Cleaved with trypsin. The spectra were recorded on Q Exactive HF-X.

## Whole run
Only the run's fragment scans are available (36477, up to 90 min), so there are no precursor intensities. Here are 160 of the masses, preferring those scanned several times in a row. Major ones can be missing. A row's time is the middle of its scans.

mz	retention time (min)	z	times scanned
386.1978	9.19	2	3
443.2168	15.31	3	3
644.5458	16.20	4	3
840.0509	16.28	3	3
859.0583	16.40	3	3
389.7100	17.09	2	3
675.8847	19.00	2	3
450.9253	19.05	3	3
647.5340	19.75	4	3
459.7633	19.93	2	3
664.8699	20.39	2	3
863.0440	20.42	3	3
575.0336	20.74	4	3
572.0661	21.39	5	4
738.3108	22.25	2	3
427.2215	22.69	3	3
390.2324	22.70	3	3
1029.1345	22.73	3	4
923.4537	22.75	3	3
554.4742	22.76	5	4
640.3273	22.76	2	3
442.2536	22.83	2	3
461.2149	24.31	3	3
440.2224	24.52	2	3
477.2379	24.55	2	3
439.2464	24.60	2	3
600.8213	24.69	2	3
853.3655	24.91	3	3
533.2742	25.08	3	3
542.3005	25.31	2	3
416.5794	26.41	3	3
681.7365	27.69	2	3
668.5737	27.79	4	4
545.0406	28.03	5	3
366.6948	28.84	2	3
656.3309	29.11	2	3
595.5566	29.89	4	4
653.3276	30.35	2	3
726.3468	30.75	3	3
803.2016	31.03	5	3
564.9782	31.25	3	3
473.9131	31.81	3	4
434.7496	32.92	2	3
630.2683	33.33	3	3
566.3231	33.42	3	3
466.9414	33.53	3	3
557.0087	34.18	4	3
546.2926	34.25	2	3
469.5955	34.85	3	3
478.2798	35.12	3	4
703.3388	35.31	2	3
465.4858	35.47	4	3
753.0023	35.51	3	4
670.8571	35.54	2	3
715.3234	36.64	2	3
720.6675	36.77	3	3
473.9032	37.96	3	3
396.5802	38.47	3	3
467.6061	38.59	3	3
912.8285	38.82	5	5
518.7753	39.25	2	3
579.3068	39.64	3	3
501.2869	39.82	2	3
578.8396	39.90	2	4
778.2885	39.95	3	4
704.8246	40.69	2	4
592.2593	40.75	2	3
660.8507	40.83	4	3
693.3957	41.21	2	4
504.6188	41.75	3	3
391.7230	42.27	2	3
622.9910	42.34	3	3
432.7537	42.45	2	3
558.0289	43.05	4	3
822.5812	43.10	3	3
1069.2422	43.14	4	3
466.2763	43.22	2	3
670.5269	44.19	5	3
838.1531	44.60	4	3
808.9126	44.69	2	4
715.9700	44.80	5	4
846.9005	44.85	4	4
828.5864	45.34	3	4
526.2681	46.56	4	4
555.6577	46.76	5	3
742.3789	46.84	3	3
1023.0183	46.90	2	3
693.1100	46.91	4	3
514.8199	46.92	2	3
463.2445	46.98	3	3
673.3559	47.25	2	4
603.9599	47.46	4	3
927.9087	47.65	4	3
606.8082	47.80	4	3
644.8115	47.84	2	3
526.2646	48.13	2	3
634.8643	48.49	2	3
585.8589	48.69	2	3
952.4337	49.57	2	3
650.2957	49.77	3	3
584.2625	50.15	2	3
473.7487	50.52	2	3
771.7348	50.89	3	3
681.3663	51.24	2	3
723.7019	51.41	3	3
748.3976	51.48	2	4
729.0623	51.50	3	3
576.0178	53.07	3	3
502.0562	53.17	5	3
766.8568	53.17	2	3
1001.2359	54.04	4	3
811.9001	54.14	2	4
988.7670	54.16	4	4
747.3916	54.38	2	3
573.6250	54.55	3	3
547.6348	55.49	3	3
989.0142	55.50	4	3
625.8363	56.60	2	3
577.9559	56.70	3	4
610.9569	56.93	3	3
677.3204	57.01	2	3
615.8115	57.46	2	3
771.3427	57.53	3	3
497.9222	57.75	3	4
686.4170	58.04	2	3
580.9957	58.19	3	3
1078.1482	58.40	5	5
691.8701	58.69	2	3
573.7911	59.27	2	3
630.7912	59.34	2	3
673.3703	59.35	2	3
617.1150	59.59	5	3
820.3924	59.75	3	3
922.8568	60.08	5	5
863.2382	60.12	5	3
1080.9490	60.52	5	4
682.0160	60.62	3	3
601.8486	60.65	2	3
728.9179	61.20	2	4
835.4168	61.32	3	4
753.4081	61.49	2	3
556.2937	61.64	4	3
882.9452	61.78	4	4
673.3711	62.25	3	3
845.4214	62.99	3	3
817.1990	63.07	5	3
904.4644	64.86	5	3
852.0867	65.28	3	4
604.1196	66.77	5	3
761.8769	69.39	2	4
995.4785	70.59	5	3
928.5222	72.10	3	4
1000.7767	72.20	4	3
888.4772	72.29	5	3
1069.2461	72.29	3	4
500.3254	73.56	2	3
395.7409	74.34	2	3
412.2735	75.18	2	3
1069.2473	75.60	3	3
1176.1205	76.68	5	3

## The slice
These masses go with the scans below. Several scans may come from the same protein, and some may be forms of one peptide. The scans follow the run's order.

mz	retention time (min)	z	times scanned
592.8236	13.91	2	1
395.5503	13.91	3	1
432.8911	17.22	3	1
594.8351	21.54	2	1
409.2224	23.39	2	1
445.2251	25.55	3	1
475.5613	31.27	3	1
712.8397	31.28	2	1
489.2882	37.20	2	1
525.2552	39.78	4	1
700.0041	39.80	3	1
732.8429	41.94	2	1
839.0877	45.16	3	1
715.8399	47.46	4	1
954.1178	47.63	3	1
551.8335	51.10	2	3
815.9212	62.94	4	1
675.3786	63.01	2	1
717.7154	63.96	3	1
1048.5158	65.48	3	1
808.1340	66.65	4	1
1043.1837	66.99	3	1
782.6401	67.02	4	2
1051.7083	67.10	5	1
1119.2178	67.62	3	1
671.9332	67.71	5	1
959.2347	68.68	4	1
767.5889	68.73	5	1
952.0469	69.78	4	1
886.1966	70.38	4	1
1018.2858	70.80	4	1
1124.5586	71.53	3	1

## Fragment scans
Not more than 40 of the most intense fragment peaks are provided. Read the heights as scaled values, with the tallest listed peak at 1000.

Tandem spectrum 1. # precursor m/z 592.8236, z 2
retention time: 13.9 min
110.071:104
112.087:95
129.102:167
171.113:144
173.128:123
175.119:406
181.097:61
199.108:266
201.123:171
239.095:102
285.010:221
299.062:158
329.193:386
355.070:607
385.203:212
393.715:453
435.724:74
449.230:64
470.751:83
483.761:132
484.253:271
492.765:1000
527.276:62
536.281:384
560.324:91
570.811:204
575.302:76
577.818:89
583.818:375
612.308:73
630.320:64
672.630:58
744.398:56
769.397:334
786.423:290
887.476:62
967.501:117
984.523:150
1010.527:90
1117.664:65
Peak identities: 112.087: imm. R-NH3, 171.113: PT-CO internal, 173.128: a2, 175.119: y1, 181.097: PT-H2O internal, 199.108: PT internal, 201.123: b2, 385.203: y6-NH3++, 393.715: y6++, 435.724: y7-NH3++, 483.761: y8-H2O++, 484.253: y8-NH3++, 492.765: y8++, 527.276: y9-H2O++, 536.281: y9++, 560.324: y4, 583.818: parent-H2O++, 612.308: PEQTR internal, 769.397: y6-NH3, 786.423: y6, 887.476: y7, 967.501: y8-NH3, 984.523: y8, 1010.527: b9
First choice: LSPTPEQTRR
Certainty: very high

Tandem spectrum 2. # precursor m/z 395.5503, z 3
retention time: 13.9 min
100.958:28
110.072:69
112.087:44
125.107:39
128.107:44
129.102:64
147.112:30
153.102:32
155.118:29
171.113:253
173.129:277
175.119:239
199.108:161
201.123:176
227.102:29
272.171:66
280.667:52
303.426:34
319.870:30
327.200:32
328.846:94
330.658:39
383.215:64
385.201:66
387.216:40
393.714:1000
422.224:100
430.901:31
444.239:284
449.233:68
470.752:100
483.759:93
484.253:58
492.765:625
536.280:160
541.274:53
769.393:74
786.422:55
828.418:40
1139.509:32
Same neutral mass as scan 1, in a different charge state and at about the same time. Recurring here: scan 1's b2, y1, y6, y6++, y8++ and y9++.
Peak identities: 112.087: imm. R-NH3, 171.113: PT-CO internal, 173.129: a2, 175.119: y1, 199.108: PT internal, 201.123: b2, 227.102: PE internal, 280.667: y4++, 328.846: y8+++, 385.201: y6-NH3++, 393.714: y6++, 444.239: y7++, 483.759: y8-H2O++, 484.253: y8-NH3++, 492.765: y8++, 536.280: y9++, 769.393: y6-NH3, 786.422: y6
First choice: LSPTPEQTRR
Certainty: very high

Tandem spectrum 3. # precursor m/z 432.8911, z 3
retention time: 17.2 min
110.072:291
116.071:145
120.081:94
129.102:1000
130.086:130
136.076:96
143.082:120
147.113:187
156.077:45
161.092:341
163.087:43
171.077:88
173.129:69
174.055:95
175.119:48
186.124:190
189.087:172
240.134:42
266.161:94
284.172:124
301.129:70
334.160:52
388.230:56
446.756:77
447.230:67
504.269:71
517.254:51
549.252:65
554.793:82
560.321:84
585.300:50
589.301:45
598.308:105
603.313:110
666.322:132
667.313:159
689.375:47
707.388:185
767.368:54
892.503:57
Peak identities: 110.072: imm. H, 120.081: imm. F, 129.102: y1-H2O, 130.086: y1-NH3, 136.076: imm. Y, 147.113: y1, 161.092: a2, 171.077: b2-H2O, 186.124: GK internal, 189.087: b2, 266.161: y2-H2O, 284.172: y2, 301.129: YH internal, 446.756: y7++, 504.269: y8++, 554.793: y9++, 560.321: y4, 589.301: y10-H2O++, 598.308: y10++, 707.388: y5, 892.503: y7
First choice: TSTDGKFLYHK
Certainty: very high

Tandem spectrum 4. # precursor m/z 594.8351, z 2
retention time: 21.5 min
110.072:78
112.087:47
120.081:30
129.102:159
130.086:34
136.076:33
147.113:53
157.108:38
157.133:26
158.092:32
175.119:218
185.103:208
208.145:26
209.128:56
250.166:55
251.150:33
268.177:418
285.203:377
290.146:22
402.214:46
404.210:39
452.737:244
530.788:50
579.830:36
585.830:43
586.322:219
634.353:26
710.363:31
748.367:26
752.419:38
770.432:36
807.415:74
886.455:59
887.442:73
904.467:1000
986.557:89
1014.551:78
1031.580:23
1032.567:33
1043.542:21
Peak identities: 112.087: imm. R-NH3, 120.081: imm. F, 157.108: y1-H2O, 158.092: y1-NH3, 175.119: y1, 268.177: b2-NH3, 285.203: b2, 402.214: y3-NH3, 404.210: y7++, 452.737: y8++, 530.788: y9++, 585.830: parent-H2O++, 586.322: parent-NH3++, 710.363: y6, 752.419: b7-H2O, 770.432: b7, 807.415: y7, 886.455: y8-H2O, 887.442: y8-NH3, 904.467: y8, 986.557: a9, 1014.551: b9, 1043.542: y9-NH3
First choice: KRPPGFSPFR
Certainty: very high

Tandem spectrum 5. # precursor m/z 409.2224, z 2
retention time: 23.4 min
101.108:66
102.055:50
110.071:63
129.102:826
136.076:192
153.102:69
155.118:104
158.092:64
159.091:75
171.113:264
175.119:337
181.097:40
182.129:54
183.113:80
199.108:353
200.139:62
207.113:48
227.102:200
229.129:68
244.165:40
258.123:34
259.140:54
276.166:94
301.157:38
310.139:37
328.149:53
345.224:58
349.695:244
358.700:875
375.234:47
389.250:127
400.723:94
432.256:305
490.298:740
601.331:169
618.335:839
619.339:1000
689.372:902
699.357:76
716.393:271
Peak identities: 102.055: imm. E, 158.092: y1-NH3, 171.113: a2, 175.119: y1, 181.097: b2-H2O, 199.108: b2, 227.102: PE internal, 259.140: y2-NH3, 276.166: y2, 310.139: b3-H2O, 328.149: b3, 349.695: y6-H2O++, 358.700: y6++, 389.250: y3, 490.298: y4, 601.331: y5-H2O, 619.339: y5, 716.393: y6
First choice: TPETLTR
Certainty: very high

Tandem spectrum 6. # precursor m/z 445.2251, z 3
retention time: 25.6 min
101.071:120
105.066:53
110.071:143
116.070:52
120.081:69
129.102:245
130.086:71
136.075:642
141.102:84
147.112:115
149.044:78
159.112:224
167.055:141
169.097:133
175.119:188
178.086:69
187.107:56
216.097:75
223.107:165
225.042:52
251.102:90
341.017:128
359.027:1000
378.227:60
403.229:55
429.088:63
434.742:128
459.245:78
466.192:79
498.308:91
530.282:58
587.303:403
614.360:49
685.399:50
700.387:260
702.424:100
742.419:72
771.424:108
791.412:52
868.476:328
Peak identities: 101.071: imm. Q, 110.071: imm. H, 120.081: imm. F, 136.075: imm. Y, 141.102: PA-CO internal, 169.097: PA internal, 175.119: y1, 216.097: SQ internal, 223.107: a2, 251.102: b2, 434.742: y8++, 459.245: y3, 466.192: b4, 530.282: y4, 587.303: y5, 700.387: y6, 771.424: y7, 868.476: y8
First choice: YSSQPALGAFHR
Certainty: very high

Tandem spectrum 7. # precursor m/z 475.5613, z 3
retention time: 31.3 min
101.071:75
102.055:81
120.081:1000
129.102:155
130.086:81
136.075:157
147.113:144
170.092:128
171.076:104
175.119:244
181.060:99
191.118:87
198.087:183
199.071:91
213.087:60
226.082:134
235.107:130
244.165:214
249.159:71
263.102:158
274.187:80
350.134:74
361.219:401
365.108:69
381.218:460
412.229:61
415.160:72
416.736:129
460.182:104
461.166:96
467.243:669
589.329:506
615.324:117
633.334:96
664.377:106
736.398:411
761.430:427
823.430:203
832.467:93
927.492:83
Peak identities: 102.055: a1, 120.081: imm. F, 129.102: y1-H2O, 130.086: y1-NH3, 147.113: y1, 226.082: b2-H2O, 350.134: SDF internal, 381.218: y6++, 416.736: y7++, 615.324: PFRVD internal, 664.377: y5, 761.430: y6, 832.467: y7
First choice: ENSDFAPFRVDK
Certainty: high
Probable second peptide in the scan: QSFDLSVR, charge 2, m/z 476.25; its peaks: 175.119: y1, 274.187: y2, 361.219: y3, 589.329: y5, 736.398: y6, 823.430: y7

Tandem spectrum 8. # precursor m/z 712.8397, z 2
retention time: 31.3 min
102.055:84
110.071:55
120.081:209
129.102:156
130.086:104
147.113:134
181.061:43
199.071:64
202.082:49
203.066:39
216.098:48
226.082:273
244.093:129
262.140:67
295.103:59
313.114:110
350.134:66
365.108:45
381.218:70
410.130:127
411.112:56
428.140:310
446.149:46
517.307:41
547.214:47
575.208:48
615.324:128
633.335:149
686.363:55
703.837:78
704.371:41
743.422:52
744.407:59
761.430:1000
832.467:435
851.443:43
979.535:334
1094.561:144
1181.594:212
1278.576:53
The same neutral mass as scan 7, in a different charge state and at about the same time. Recurring here: that scan's y1, y6, y6++ and y7.
Peak identities: 102.055: a1, 120.081: imm. F, 129.102: y1-H2O, 130.086: y1-NH3, 147.113: y1, 202.082: NS internal, 203.066: SD internal, 216.098: a2, 226.082: b2-H2O, 244.093: b2, 262.140: y2, 313.114: b3-H2O, 350.134: SDF internal, 381.218: y6++, 428.140: b4-H2O, 446.149: b4, 517.307: y4, 575.208: b5-H2O, 615.324: PFRVD internal, 703.837: parent-H2O++, 743.422: y6-H2O, 744.407: y6-NH3, 761.430: y6, 832.467: y7, 979.535: y8, 1094.561: y9, 1181.594: y10, 1278.576: b11
First choice: ENSDFAPFRVDK
Certainty: high

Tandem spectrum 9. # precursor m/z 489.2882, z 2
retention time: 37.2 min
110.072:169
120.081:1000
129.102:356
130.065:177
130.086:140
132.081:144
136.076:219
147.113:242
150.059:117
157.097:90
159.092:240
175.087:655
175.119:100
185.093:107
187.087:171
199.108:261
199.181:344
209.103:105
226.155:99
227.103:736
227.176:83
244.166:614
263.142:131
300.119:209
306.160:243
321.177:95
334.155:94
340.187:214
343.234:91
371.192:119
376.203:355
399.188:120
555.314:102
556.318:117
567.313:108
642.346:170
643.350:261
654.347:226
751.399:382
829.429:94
Peak identities: 120.081: imm. F, 129.102: y1-H2O, 130.086: y1-NH3, 147.113: y1, 199.181: a2, 227.176: b2, 321.177: y3, 376.203: y7++, 567.313: y5, 654.347: y6, 751.399: y7
First choice: LLPSFVSSK
Certainty: very high

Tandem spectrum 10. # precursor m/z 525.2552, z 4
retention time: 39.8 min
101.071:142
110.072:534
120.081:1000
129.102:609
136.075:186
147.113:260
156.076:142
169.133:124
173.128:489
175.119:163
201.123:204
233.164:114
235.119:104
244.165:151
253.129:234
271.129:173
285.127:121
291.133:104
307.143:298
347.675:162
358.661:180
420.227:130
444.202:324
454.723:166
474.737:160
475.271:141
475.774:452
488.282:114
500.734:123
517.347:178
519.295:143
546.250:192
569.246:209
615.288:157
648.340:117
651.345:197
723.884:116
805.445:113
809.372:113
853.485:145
Peak identities: 110.072: imm. H, 120.081: imm. F, 129.102: y1-H2O, 136.075: imm. Y, 147.113: y1, 169.133: a2, 291.133: y4++, 307.143: y2, 347.675: y5++, 444.202: y3, 454.723: y7++, 569.246: PGNYH internal, 809.372: y6
First choice: VPGNYHFLFDVDLHHC(+57.02)K
Certainty: high

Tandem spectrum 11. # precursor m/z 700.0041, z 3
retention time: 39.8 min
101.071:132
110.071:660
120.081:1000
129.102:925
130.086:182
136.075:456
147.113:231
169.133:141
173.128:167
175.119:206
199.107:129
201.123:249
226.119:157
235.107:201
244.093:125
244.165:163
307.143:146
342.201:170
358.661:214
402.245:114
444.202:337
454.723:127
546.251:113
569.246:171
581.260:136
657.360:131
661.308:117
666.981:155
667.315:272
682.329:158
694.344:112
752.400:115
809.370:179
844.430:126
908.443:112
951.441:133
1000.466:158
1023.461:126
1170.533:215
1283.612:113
Same neutral mass as scan 10, at another charge and at about the same time. Recurring here: that scan's y1, y2, y3, y6 and y7++.
Peak identities: 110.071: imm. H, 120.081: imm. F, 129.102: y1-H2O, 130.086: y1-NH3, 136.075: imm. Y, 147.113: y1, 169.133: a2, 307.143: y2, 444.202: y3, 454.723: y7++, 569.246: PGNYH internal, 581.260: y4, 666.981: y16+++, 667.315: y16+++ M+1, 694.344: y5, 809.370: y6, 908.443: y7, 951.441: y15++, 1023.461: y8, 1170.533: y9, 1283.612: y10
First choice: VPGNYHFLFDVDLHHC(+57.02)K
Certainty: very high

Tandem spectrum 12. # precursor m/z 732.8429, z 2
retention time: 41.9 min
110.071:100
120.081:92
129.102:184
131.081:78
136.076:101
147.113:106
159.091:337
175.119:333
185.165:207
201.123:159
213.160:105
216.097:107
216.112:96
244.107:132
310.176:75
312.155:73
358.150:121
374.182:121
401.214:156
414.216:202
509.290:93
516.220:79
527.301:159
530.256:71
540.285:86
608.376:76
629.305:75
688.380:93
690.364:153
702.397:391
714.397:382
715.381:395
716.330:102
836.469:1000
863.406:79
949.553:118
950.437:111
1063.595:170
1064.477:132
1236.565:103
Peak identities: 120.081: imm. F, 159.091: imm. W, 175.119: y1, 201.123: a2, 312.155: b3-H2O, 401.214: y3, 530.256: y4, 716.330: y5, 863.406: y6, 950.437: y7, 1064.477: b9, 1236.565: y10
First choice: EVTANSFWEPER
Certainty: very high

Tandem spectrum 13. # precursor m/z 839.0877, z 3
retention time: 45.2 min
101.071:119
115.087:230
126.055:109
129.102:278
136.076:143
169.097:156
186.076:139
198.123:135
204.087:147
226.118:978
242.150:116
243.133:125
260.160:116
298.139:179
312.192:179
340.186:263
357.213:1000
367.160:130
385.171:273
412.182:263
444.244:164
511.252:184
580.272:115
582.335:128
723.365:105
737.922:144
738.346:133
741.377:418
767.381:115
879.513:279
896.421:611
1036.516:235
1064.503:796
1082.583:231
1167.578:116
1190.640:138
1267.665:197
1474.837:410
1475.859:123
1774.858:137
Peak identities: 101.071: imm. Q, 169.097: PA internal, 198.123: PQ-CO internal, 226.118: PQ internal, 242.150: y2-H2O, 243.133: y2-NH3, 260.160: y2, 298.139: AEP internal, 340.186: y3-NH3, 357.213: y3, 385.171: PAES internal, 412.182: PQGE internal, 444.244: y4, 511.252: PQGEV internal, 580.272: PAPQGE internal, 723.365: y7-H2O, 738.346: b15++, 741.377: y7, 767.381: b8, 896.421: b9, 1036.516: a11, 1064.503: b11, 1774.858: b18
First choice: GRPQEAGAEPAPQGEVSLPAESPQL
Certainty: high

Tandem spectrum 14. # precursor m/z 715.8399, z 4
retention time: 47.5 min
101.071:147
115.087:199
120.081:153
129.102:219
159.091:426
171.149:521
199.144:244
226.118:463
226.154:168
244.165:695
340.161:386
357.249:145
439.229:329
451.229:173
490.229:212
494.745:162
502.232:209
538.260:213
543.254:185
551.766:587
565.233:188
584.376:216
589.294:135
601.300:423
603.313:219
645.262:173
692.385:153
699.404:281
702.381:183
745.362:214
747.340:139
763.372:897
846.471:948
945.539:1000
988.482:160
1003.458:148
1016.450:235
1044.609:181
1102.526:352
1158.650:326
Peak identities: 101.071: imm. Q, 129.102: y1-H2O, 159.091: imm. W, 494.745: y8++, 543.254: y9-NH3++, 551.766: y9++, 747.340: y6, 988.482: y8, 1016.450: b10, 1102.526: y9
First choice: VSDPKSSEADWVTDQLNQINYADHK
Certainty: low

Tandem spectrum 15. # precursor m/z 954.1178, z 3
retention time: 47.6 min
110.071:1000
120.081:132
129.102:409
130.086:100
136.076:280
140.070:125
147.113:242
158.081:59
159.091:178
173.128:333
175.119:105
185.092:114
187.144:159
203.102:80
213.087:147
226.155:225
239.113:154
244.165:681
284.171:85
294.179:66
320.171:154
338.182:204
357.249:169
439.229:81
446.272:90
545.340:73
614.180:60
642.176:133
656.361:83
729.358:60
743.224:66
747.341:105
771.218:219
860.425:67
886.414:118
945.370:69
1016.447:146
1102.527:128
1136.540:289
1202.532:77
Peak identities: 110.071: imm. H, 129.102: y1-H2O, 130.086: y1-NH3, 136.076: imm. Y, 147.113: y1, 159.091: imm. W, 284.171: y2, 747.341: y6, 860.425: y7, 1016.447: b10, 1102.527: y9, 1202.532: b11
First choice: VSDPKSSEADWVTDQLNQINYADHK
Certainty: high

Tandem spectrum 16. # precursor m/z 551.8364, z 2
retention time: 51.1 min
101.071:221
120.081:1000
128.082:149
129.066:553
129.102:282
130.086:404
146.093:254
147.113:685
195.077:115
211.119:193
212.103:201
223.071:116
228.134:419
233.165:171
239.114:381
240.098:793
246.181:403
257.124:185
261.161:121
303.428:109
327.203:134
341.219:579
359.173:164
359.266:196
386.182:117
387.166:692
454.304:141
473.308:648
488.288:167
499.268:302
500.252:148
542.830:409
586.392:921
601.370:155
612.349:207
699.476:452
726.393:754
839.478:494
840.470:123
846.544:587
Peak identities: 101.071: a1, 120.081: imm. F, 129.102: y1-H2O, 130.086: y1-NH3, 147.113: y1, 228.134: IN internal, 233.165: FL-CO internal, 239.114: b2-H2O, 240.098: b2-NH3, 246.181: y2, 257.124: b2, 261.161: FL internal, 327.203: NLV internal, 341.219: LIN internal, 359.266: y3, 386.182: b3-H2O, 387.166: b3-NH3, 454.304: LINL internal, 473.308: y4, 488.288: FLIN internal, 499.268: b4-H2O, 500.252: b4-NH3, 542.830: parent-H2O++, 586.392: y5, 612.349: b5-H2O, 699.476: y6, 726.393: b6-H2O, 839.478: b7-H2O, 846.544: y7
First choice: QQFLINLVK
Certainty: very high

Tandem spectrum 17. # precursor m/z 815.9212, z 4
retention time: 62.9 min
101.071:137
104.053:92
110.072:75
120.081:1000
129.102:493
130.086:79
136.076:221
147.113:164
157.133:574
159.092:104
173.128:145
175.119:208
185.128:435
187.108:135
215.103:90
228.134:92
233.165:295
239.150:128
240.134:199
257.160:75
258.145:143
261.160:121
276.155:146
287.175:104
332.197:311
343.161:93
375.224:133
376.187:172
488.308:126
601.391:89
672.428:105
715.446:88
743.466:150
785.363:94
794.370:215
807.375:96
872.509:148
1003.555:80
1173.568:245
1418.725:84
Peak identities: 101.071: imm. Q, 104.053: imm. M, 120.081: imm. F, 129.102: y1-H2O, 130.086: y1-NH3, 147.113: y1, 157.133: a2, 159.092: imm. W, 185.128: b2, 187.108: DV-CO internal, 215.103: DV internal, 228.134: VQ internal, 233.165: LF-CO internal, 257.160: QK internal, 258.145: y2-H2O, 261.160: LF internal, 276.155: y2, 332.197: b3, 343.161: DVQ internal, 375.224: y3, 376.187: FLD internal, 488.308: y4, 601.391: y5, 672.428: y6, 743.466: y7, 872.509: y8, 1003.555: y9, 1173.568: y21++, 1418.725: y13
First choice: ALFLDVQKPSQDEWGKTQDAMEAALLVEK
Certainty: high

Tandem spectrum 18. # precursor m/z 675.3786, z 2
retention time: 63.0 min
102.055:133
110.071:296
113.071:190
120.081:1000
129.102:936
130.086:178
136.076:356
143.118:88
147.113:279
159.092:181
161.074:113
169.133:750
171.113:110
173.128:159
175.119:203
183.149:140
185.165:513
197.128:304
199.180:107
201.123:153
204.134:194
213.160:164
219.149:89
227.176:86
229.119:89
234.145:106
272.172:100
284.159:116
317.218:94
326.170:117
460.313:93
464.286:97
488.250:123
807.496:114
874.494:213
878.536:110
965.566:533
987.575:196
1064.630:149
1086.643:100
Peak identities: 120.081: imm. F, 129.102: y1-H2O, 130.086: y1-NH3, 147.113: y1, 161.074: a2, 234.145: y2, 284.159: PVS internal, 460.313: y4, 807.496: y7, 878.536: y8, 965.566: y9, 1064.630: y10
First choice: GMPVSAFTVILSK
Certainty: very high

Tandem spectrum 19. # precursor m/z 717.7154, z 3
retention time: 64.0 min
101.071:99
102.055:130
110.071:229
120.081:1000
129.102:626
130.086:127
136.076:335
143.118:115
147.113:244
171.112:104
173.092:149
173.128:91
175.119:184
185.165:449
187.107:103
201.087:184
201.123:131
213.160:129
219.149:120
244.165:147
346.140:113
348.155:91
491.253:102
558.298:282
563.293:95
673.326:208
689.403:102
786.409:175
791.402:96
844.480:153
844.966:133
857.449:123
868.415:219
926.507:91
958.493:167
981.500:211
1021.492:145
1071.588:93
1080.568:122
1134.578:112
Peak identities: 101.071: imm. Q, 102.055: a1, 175.119: y1, 491.253: b8++, 558.298: y6, 673.326: y7, 786.409: y8, 857.449: y9, 868.415: b7, 958.493: y10, 981.500: b8, 1071.588: y11, 1080.568: b9
First choice: EREPDLQLVLTALDGGTPAR
Certainty: high

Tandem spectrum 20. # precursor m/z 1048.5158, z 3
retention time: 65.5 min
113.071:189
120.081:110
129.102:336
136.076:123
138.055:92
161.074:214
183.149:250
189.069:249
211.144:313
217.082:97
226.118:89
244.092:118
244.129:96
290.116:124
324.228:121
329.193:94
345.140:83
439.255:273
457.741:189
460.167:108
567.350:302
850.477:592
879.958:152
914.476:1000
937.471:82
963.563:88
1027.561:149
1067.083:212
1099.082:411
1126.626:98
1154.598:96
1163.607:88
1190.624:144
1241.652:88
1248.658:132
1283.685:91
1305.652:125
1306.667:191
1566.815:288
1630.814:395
Peak identities: 136.076: imm. Y, 161.074: a2, 183.149: PI-CO internal, 189.069: b2, 211.144: PI internal, 217.082: TD internal, 244.092: DQ internal, 244.129: DK internal, 290.116: b3, 324.228: PII internal, 329.193: y3, 345.140: TDQ internal, 439.255: PIID internal, 457.741: y8++, 460.167: TDQD internal, 567.350: PIIDK internal, 850.477: y8-CH4SO, 879.958: y15++, 914.476: y8, 937.471: y16++, 963.563: y9-CH4SO, 1027.561: y9, 1067.083: y19-CH4SO++, 1099.082: y19++, 1126.626: y10-CH4SO, 1154.598: y20-H2O++, 1163.607: y20++, 1190.624: y10, 1241.652: y11-CH4SO, 1248.658: y22++, 1305.652: y11, 1566.815: y14-CH4SO, 1630.814: y14
First choice: GMTDQDGLEPIIDKPLDDYLPLEM(+15.99)VGPR
Certainty: high

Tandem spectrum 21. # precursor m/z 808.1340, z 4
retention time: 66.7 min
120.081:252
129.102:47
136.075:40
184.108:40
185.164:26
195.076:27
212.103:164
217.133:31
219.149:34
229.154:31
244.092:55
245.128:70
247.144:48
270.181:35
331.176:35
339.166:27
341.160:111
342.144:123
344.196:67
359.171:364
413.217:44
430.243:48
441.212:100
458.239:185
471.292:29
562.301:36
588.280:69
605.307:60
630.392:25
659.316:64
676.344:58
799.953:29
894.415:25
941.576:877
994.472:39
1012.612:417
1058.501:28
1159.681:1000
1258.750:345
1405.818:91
Peak identities: 129.102: y1-H2O, 136.075: imm. Y, 244.092: b2, 339.166: b3-H2O, 894.415: y14++, 994.472: y16++, 1058.501: y17++
First choice: ENIVLDEGMLQSLMELPERYHYGMYAK
Certainty: low
Probable second peptide in the scan: NPFVFAPTLLTVAAR, charge 2, m/z 808.96; its peaks: 212.103: b2, 359.171: b3, 458.239: b4, 605.307: b5, 630.392: y6, 676.344: b6, 941.576: y9, 1012.612: y10, 1159.681: y11, 1258.750: y12, 1405.818: y13

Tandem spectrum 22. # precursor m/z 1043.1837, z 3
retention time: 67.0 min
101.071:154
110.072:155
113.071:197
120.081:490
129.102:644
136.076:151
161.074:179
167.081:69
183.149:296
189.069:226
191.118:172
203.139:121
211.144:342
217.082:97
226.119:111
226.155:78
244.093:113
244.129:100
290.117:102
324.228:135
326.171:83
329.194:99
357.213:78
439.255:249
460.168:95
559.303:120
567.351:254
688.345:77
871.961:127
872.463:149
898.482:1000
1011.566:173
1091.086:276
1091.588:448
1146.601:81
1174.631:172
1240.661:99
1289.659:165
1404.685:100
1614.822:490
Compared with scan 20, this peptide measures about 16.00 Da lighter. Shared peaks include that scan's b2, b3 and y3. Shifted by that mass: scan 20's y8 to 898.482, y9 to 1011.566, y10 to 1174.631, y11 to 1289.659, y14 to 1614.822.
Peak identities: 101.071: imm. Q, 136.076: imm. Y, 161.074: a2, 183.149: PI-CO internal, 189.069: b2, 211.144: PI internal, 217.082: TD internal, 226.155: KP internal, 244.093: DQ internal, 244.129: DK internal, 290.117: b3, 324.228: PII internal, 326.171: PLD internal, 329.194: y3, 357.213: IDK internal, 439.255: PIID internal, 460.168: TDQD internal, 559.303: y5, 567.351: PIIDK internal, 688.345: y6, 871.961: y15++, 872.463: y15++ M+1, 898.482: y8, 1011.566: y9, 1091.086: y19++, 1091.588: y19++ M+1, 1146.601: y20-H2O++, 1174.631: y10, 1240.661: y22++, 1289.659: y11, 1404.685: y12, 1614.822: y14
First choice: GMTDQDGLEPIIDKPLDDYLPLEMVGPR
Certainty: very high

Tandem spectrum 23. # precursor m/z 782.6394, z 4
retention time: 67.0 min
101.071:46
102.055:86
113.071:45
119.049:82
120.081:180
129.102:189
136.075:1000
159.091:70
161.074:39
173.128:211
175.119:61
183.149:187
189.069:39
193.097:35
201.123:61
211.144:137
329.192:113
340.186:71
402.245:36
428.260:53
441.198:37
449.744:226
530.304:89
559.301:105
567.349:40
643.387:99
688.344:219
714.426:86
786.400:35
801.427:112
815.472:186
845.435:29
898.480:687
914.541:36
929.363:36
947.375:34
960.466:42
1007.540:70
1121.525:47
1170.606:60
Same neutral mass as scan 22, in a different charge state and at about the same time. The peaks in common include scan 22's b2, y3, y5, y6 and y8.
Peak identities: 101.071: imm. Q, 102.055: imm. E, 136.075: imm. Y, 161.074: a2, 175.119: y1, 183.149: PI-CO internal, 189.069: b2, 211.144: PI internal, 329.192: y3, 340.186: LEP internal, 428.260: y4, 441.198: PLDD internal, 449.744: y8++, 559.301: y5, 567.349: PIIDK internal, 688.344: y6, 801.427: y7, 898.480: y8, 929.363: b9-H2O, 947.375: b9
First choice: GMTDQDGLEPIIDKPLDDYLPLEMVGPR
Certainty: high

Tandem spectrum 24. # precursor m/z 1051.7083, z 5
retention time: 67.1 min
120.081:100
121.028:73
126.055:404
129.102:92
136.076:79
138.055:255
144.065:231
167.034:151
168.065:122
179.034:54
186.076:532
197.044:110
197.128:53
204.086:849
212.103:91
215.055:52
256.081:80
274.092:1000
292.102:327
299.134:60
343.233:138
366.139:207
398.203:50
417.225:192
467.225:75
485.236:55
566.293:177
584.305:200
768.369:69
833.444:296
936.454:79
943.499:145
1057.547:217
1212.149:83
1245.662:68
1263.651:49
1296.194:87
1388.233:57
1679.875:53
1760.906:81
Peak identities: no ion series assigned
First choice: no reliable match

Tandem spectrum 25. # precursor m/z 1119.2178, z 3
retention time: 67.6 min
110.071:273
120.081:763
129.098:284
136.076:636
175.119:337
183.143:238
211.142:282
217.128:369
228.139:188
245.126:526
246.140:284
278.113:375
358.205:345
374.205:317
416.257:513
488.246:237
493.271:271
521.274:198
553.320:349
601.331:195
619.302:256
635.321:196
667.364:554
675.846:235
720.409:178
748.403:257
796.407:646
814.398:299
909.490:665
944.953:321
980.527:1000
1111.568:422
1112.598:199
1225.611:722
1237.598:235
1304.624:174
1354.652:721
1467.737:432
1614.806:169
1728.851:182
Peak identities: 110.071: imm. H, 120.081: imm. F, 136.076: imm. Y, 175.119: y1, 211.142: PL internal, 245.126: b2, 278.113: YN internal, 374.205: PLY internal, 521.274: b4, 553.320: y5, 601.331: PLYNL internal, 635.321: b5, 667.364: y6, 720.409: a6, 748.403: b6, 796.407: y7, 909.490: y8, 980.527: y9, 1111.568: y10, 1225.611: y11, 1237.598: b11, 1304.624: y23++, 1354.652: y12, 1467.737: y13, 1614.806: y14, 1728.851: y15
First choice: FPLYNLGFGNNLNYNFLENMALENHGLAR
Certainty: very high

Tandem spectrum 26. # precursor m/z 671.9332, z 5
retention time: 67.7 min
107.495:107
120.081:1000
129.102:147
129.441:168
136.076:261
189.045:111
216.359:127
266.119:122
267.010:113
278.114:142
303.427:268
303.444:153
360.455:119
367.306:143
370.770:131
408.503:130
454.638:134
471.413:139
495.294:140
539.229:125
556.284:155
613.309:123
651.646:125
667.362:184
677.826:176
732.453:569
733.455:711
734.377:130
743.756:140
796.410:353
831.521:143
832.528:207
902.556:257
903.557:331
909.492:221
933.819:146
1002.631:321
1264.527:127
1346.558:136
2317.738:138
Same neutral mass as scan 25, at another charge and at about the same time. Shared peaks include scan 25's y6, y7 and y8.
Peak identities: 120.081: imm. F, 136.076: imm. Y, 539.229: NYNF internal, 556.284: y10++, 613.309: y11++, 667.362: y6, 677.826: y12++, 734.377: y13++, 796.410: y7, 909.492: y8
First choice: FPLYNLGFGNNLNYNFLENMALENHGLAR
Certainty: high

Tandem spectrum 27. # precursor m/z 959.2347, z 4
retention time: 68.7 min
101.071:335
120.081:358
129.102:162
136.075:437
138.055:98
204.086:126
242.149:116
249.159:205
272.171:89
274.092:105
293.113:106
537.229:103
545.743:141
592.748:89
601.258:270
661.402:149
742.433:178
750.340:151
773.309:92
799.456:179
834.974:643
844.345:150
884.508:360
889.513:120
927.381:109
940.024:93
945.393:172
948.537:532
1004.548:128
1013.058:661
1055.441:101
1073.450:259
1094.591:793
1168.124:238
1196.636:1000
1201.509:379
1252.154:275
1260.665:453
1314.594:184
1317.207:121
Peak identities: 101.071: imm. Q, 120.081: imm. F, 136.075: imm. Y, 242.149: QL internal, 249.159: a2, 272.171: y2, 293.113: YE internal, 537.229: b9++, 592.748: b10-NH3++, 601.258: b10++, 661.402: y5, 742.433: y12++, 750.340: b13++, 773.309: b6, 799.456: y13++, 834.974: y14++, 844.345: b7, 884.508: y15++, 889.513: y7, 927.381: b8-H2O, 940.024: y16-NH3++, 945.393: b8, 948.537: y16++, 1004.548: y8, 1013.058: y17++, 1055.441: b9-H2O, 1073.450: b9, 1094.591: y18++, 1168.124: y19++, 1196.636: y20++, 1201.509: b10, 1252.154: y21-NH3++, 1260.665: y21++, 1314.594: b11, 1317.207: y22++
First choice: IYEDHDATQQLQGFYEQVANPLLRDVELLYPR
Certainty: very high

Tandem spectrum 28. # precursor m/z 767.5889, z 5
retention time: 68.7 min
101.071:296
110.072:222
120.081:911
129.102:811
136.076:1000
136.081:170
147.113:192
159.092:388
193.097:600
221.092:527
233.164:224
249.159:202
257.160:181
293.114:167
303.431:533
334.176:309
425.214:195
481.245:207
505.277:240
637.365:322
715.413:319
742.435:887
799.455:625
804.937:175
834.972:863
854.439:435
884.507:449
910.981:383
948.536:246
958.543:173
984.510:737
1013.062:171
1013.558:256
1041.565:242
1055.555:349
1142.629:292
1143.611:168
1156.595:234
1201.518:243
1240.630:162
Same neutral mass as scan 27, at another charge and at about the same time. Shared peaks include that scan's b10, y12++, y13++, y14++, y15++, y16++ and y17++.
Peak identities: 101.071: imm. Q, 110.072: imm. H, 120.081: imm. F, 136.076: imm. Y, 249.159: a2, 293.114: YE internal, 637.365: y10++, 742.435: y12++, 799.455: y13++, 834.972: y14++, 884.507: y15++, 948.536: y16++, 1013.062: y17++, 1013.558: y17++ M+1, 1142.629: y9-H2O, 1143.611: y9-NH3, 1201.518: b10
First choice: IYEDHDATQQLQGFYEQVANPLLRDVELLYPR
Certainty: high

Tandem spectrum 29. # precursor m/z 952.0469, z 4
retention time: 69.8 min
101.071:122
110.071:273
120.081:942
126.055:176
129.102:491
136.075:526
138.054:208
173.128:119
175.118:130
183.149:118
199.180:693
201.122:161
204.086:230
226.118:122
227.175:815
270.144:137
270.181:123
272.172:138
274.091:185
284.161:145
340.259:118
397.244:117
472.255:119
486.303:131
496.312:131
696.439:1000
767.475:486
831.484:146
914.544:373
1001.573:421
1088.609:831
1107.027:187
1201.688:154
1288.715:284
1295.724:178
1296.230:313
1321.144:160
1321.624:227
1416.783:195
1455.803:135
Peak identities: 101.071: imm. Q, 110.071: imm. H, 120.081: imm. F, 173.128: LS-CO internal, 175.118: y1, 199.180: a2, 201.122: LS internal, 226.118: QP internal, 227.175: b2, 270.144: TAP internal, 270.181: VGL internal, 272.172: y2, 340.259: b3, 472.255: QPFV internal, 486.303: y4, 696.439: y6, 767.475: y7, 914.544: y8, 1001.573: y9, 1088.609: y10, 1201.688: y11, 1288.715: y12, 1295.724: y23++, 1296.230: y23++ M+1, 1416.783: y13
First choice: LLLSTVVGLFTAPGLHLK(+57.02)QPFVQSLSSFAPITLPR
Certainty: very low
Competing matches: LLLSTVVGLFTAPGLH(+57.02)LKQPFVQSLSSFAPITLPR - very low
Positional isomers that this scan does not fully resolve.

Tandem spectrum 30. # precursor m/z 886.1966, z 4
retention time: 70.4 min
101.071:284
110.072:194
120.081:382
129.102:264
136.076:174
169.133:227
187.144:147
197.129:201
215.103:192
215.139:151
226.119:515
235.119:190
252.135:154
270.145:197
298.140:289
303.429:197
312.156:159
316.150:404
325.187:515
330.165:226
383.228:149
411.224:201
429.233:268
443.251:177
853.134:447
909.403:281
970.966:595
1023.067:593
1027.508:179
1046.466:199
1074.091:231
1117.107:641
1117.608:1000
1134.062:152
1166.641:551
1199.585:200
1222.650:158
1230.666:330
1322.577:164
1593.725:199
Peak identities: 110.072: imm. H, 120.081: imm. F, 215.103: b2, 252.135: PTA-H2O internal, 270.145: PTA internal, 298.140: b3-H2O, 312.156: DTI-H2O internal, 316.150: b3, 330.165: DTI internal, 411.224: b4-H2O, 429.233: b4, 443.251: DTIL internal, 909.403: y8, 970.966: y17++, 1027.508: y18++, 1046.466: y9, 1134.062: y20++, 1199.585: y21++, 1322.577: y11, 1593.725: y14
First choice: VDTILFPTAWMNVLPHLSAIEFHSAWAMGMR
Certainty: high

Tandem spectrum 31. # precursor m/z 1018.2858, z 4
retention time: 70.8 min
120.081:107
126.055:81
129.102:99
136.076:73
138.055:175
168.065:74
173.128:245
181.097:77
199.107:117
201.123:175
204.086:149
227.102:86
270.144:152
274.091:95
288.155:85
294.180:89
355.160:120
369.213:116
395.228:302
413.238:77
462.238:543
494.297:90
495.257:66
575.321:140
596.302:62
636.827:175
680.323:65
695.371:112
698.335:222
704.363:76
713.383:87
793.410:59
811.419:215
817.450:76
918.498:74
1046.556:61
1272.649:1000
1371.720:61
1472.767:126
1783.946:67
Peak identities: 129.102: y1-H2O, 173.128: a2, 181.097: PT-H2O internal, 199.107: PT internal, 201.123: b2, 227.102: PE internal, 270.144: b3-H2O, 288.155: b3, 355.160: PEQ internal, 369.213: b4-H2O, 413.238: PTIT internal, 462.238: y4, 575.321: y5, 636.827: y11++, 698.335: PEQTLE internal, 704.363: y6, 713.383: b8-H2O, 817.450: y7, 918.498: y8, 1046.556: y9, 1272.649: y11, 1371.720: y12, 1472.767: y13, 1783.946: y16
First choice: SISVGSTVLDLNTVASNIADSELPTITVPEQTLEIPSMK
Certainty: high

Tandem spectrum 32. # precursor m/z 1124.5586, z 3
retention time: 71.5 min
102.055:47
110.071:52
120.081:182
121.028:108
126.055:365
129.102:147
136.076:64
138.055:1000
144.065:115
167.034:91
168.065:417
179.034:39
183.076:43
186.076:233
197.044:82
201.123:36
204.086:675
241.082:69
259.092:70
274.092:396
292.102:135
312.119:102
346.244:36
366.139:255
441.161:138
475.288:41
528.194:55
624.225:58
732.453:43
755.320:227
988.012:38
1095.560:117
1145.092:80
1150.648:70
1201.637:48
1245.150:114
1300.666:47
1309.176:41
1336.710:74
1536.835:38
Peak identities: 102.055: imm. E, 120.081: imm. F, 129.102: y1-H2O, 136.076: imm. Y, 183.076: b2, 201.123: y2-NH3, 312.119: b3, 346.244: y3, 441.161: b4, 475.288: y4, 528.194: b5, 624.225: b6-H2O, 755.320: b7, 988.012: y17++, 1095.560: y19++, 1145.092: y20++, 1150.648: y10, 1201.637: y21++, 1245.150: y22++, 1300.666: y23-NH3++, 1309.176: y23++, 1336.710: y12, 1536.835: y14
First choice: (-17.03)-QAEESNLQSLVSQYFQTVADYGKDLVEKAK
Certainty: very high

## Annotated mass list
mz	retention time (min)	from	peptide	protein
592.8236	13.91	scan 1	LSPTPEQTRR	-
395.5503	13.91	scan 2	LSPTPEQTRR	-
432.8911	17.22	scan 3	TSTDGKFLYHK	-
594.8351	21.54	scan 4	KRPPGFSPFR	-
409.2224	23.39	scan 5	TPETLTR	-
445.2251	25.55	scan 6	YSSQPALGAFHR	-
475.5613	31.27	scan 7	ENSDFAPFRVDK	-
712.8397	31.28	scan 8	ENSDFAPFRVDK	-
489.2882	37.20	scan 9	LLPSFVSSK	-
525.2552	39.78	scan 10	VPGNYHFLFDVDLHHC(+57.02)K	-
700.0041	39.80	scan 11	VPGNYHFLFDVDLHHC(+57.02)K	-
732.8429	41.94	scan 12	EVTANSFWEPER	-
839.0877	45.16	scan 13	GRPQEAGAEPAPQGEVSLPAESPQL	-
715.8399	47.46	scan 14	VSDPKSSEADWVTDQLNQINYADHK (uncertain)	-
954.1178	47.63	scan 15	VSDPKSSEADWVTDQLNQINYADHK	-
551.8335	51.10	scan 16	QQFLINLVK	-
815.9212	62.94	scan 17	ALFLDVQKPSQDEWGKTQDAMEAALLVEK	-
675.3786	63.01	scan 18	GMPVSAFTVILSK	COL10A1
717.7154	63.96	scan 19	EREPDLQLVLTALDGGTPAR	-
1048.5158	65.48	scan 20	GMTDQDGLEPIIDKPLDDYLPLEM(+15.99)VGPR	-
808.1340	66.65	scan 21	ENIVLDEGMLQSLMELPERYHYGMYAK (uncertain)	-
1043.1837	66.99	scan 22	GMTDQDGLEPIIDKPLDDYLPLEMVGPR	-
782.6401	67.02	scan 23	GMTDQDGLEPIIDKPLDDYLPLEMVGPR	-
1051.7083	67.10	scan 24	unknown	-
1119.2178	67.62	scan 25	FPLYNLGFGNNLNYNFLENMALENHGLAR	-
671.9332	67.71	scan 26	FPLYNLGFGNNLNYNFLENMALENHGLAR	-
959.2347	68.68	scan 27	IYEDHDATQQLQGFYEQVANPLLRDVELLYPR	-
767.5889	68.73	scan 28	IYEDHDATQQLQGFYEQVANPLLRDVELLYPR	-
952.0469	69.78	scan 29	LLLSTVVGLFTAPGLHLK(+57.02)QPFVQSLSSFAPITLPR (only a guess)	-
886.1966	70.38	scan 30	VDTILFPTAWMNVLPHLSAIEFHSAWAMGMR	-
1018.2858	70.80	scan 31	SISVGSTVLDLNTVASNIADSELPTITVPEQTLEIPSMK	-
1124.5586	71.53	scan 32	(-17.03)-QAEESNLQSLVSQYFQTVADYGKDLVEKAK	-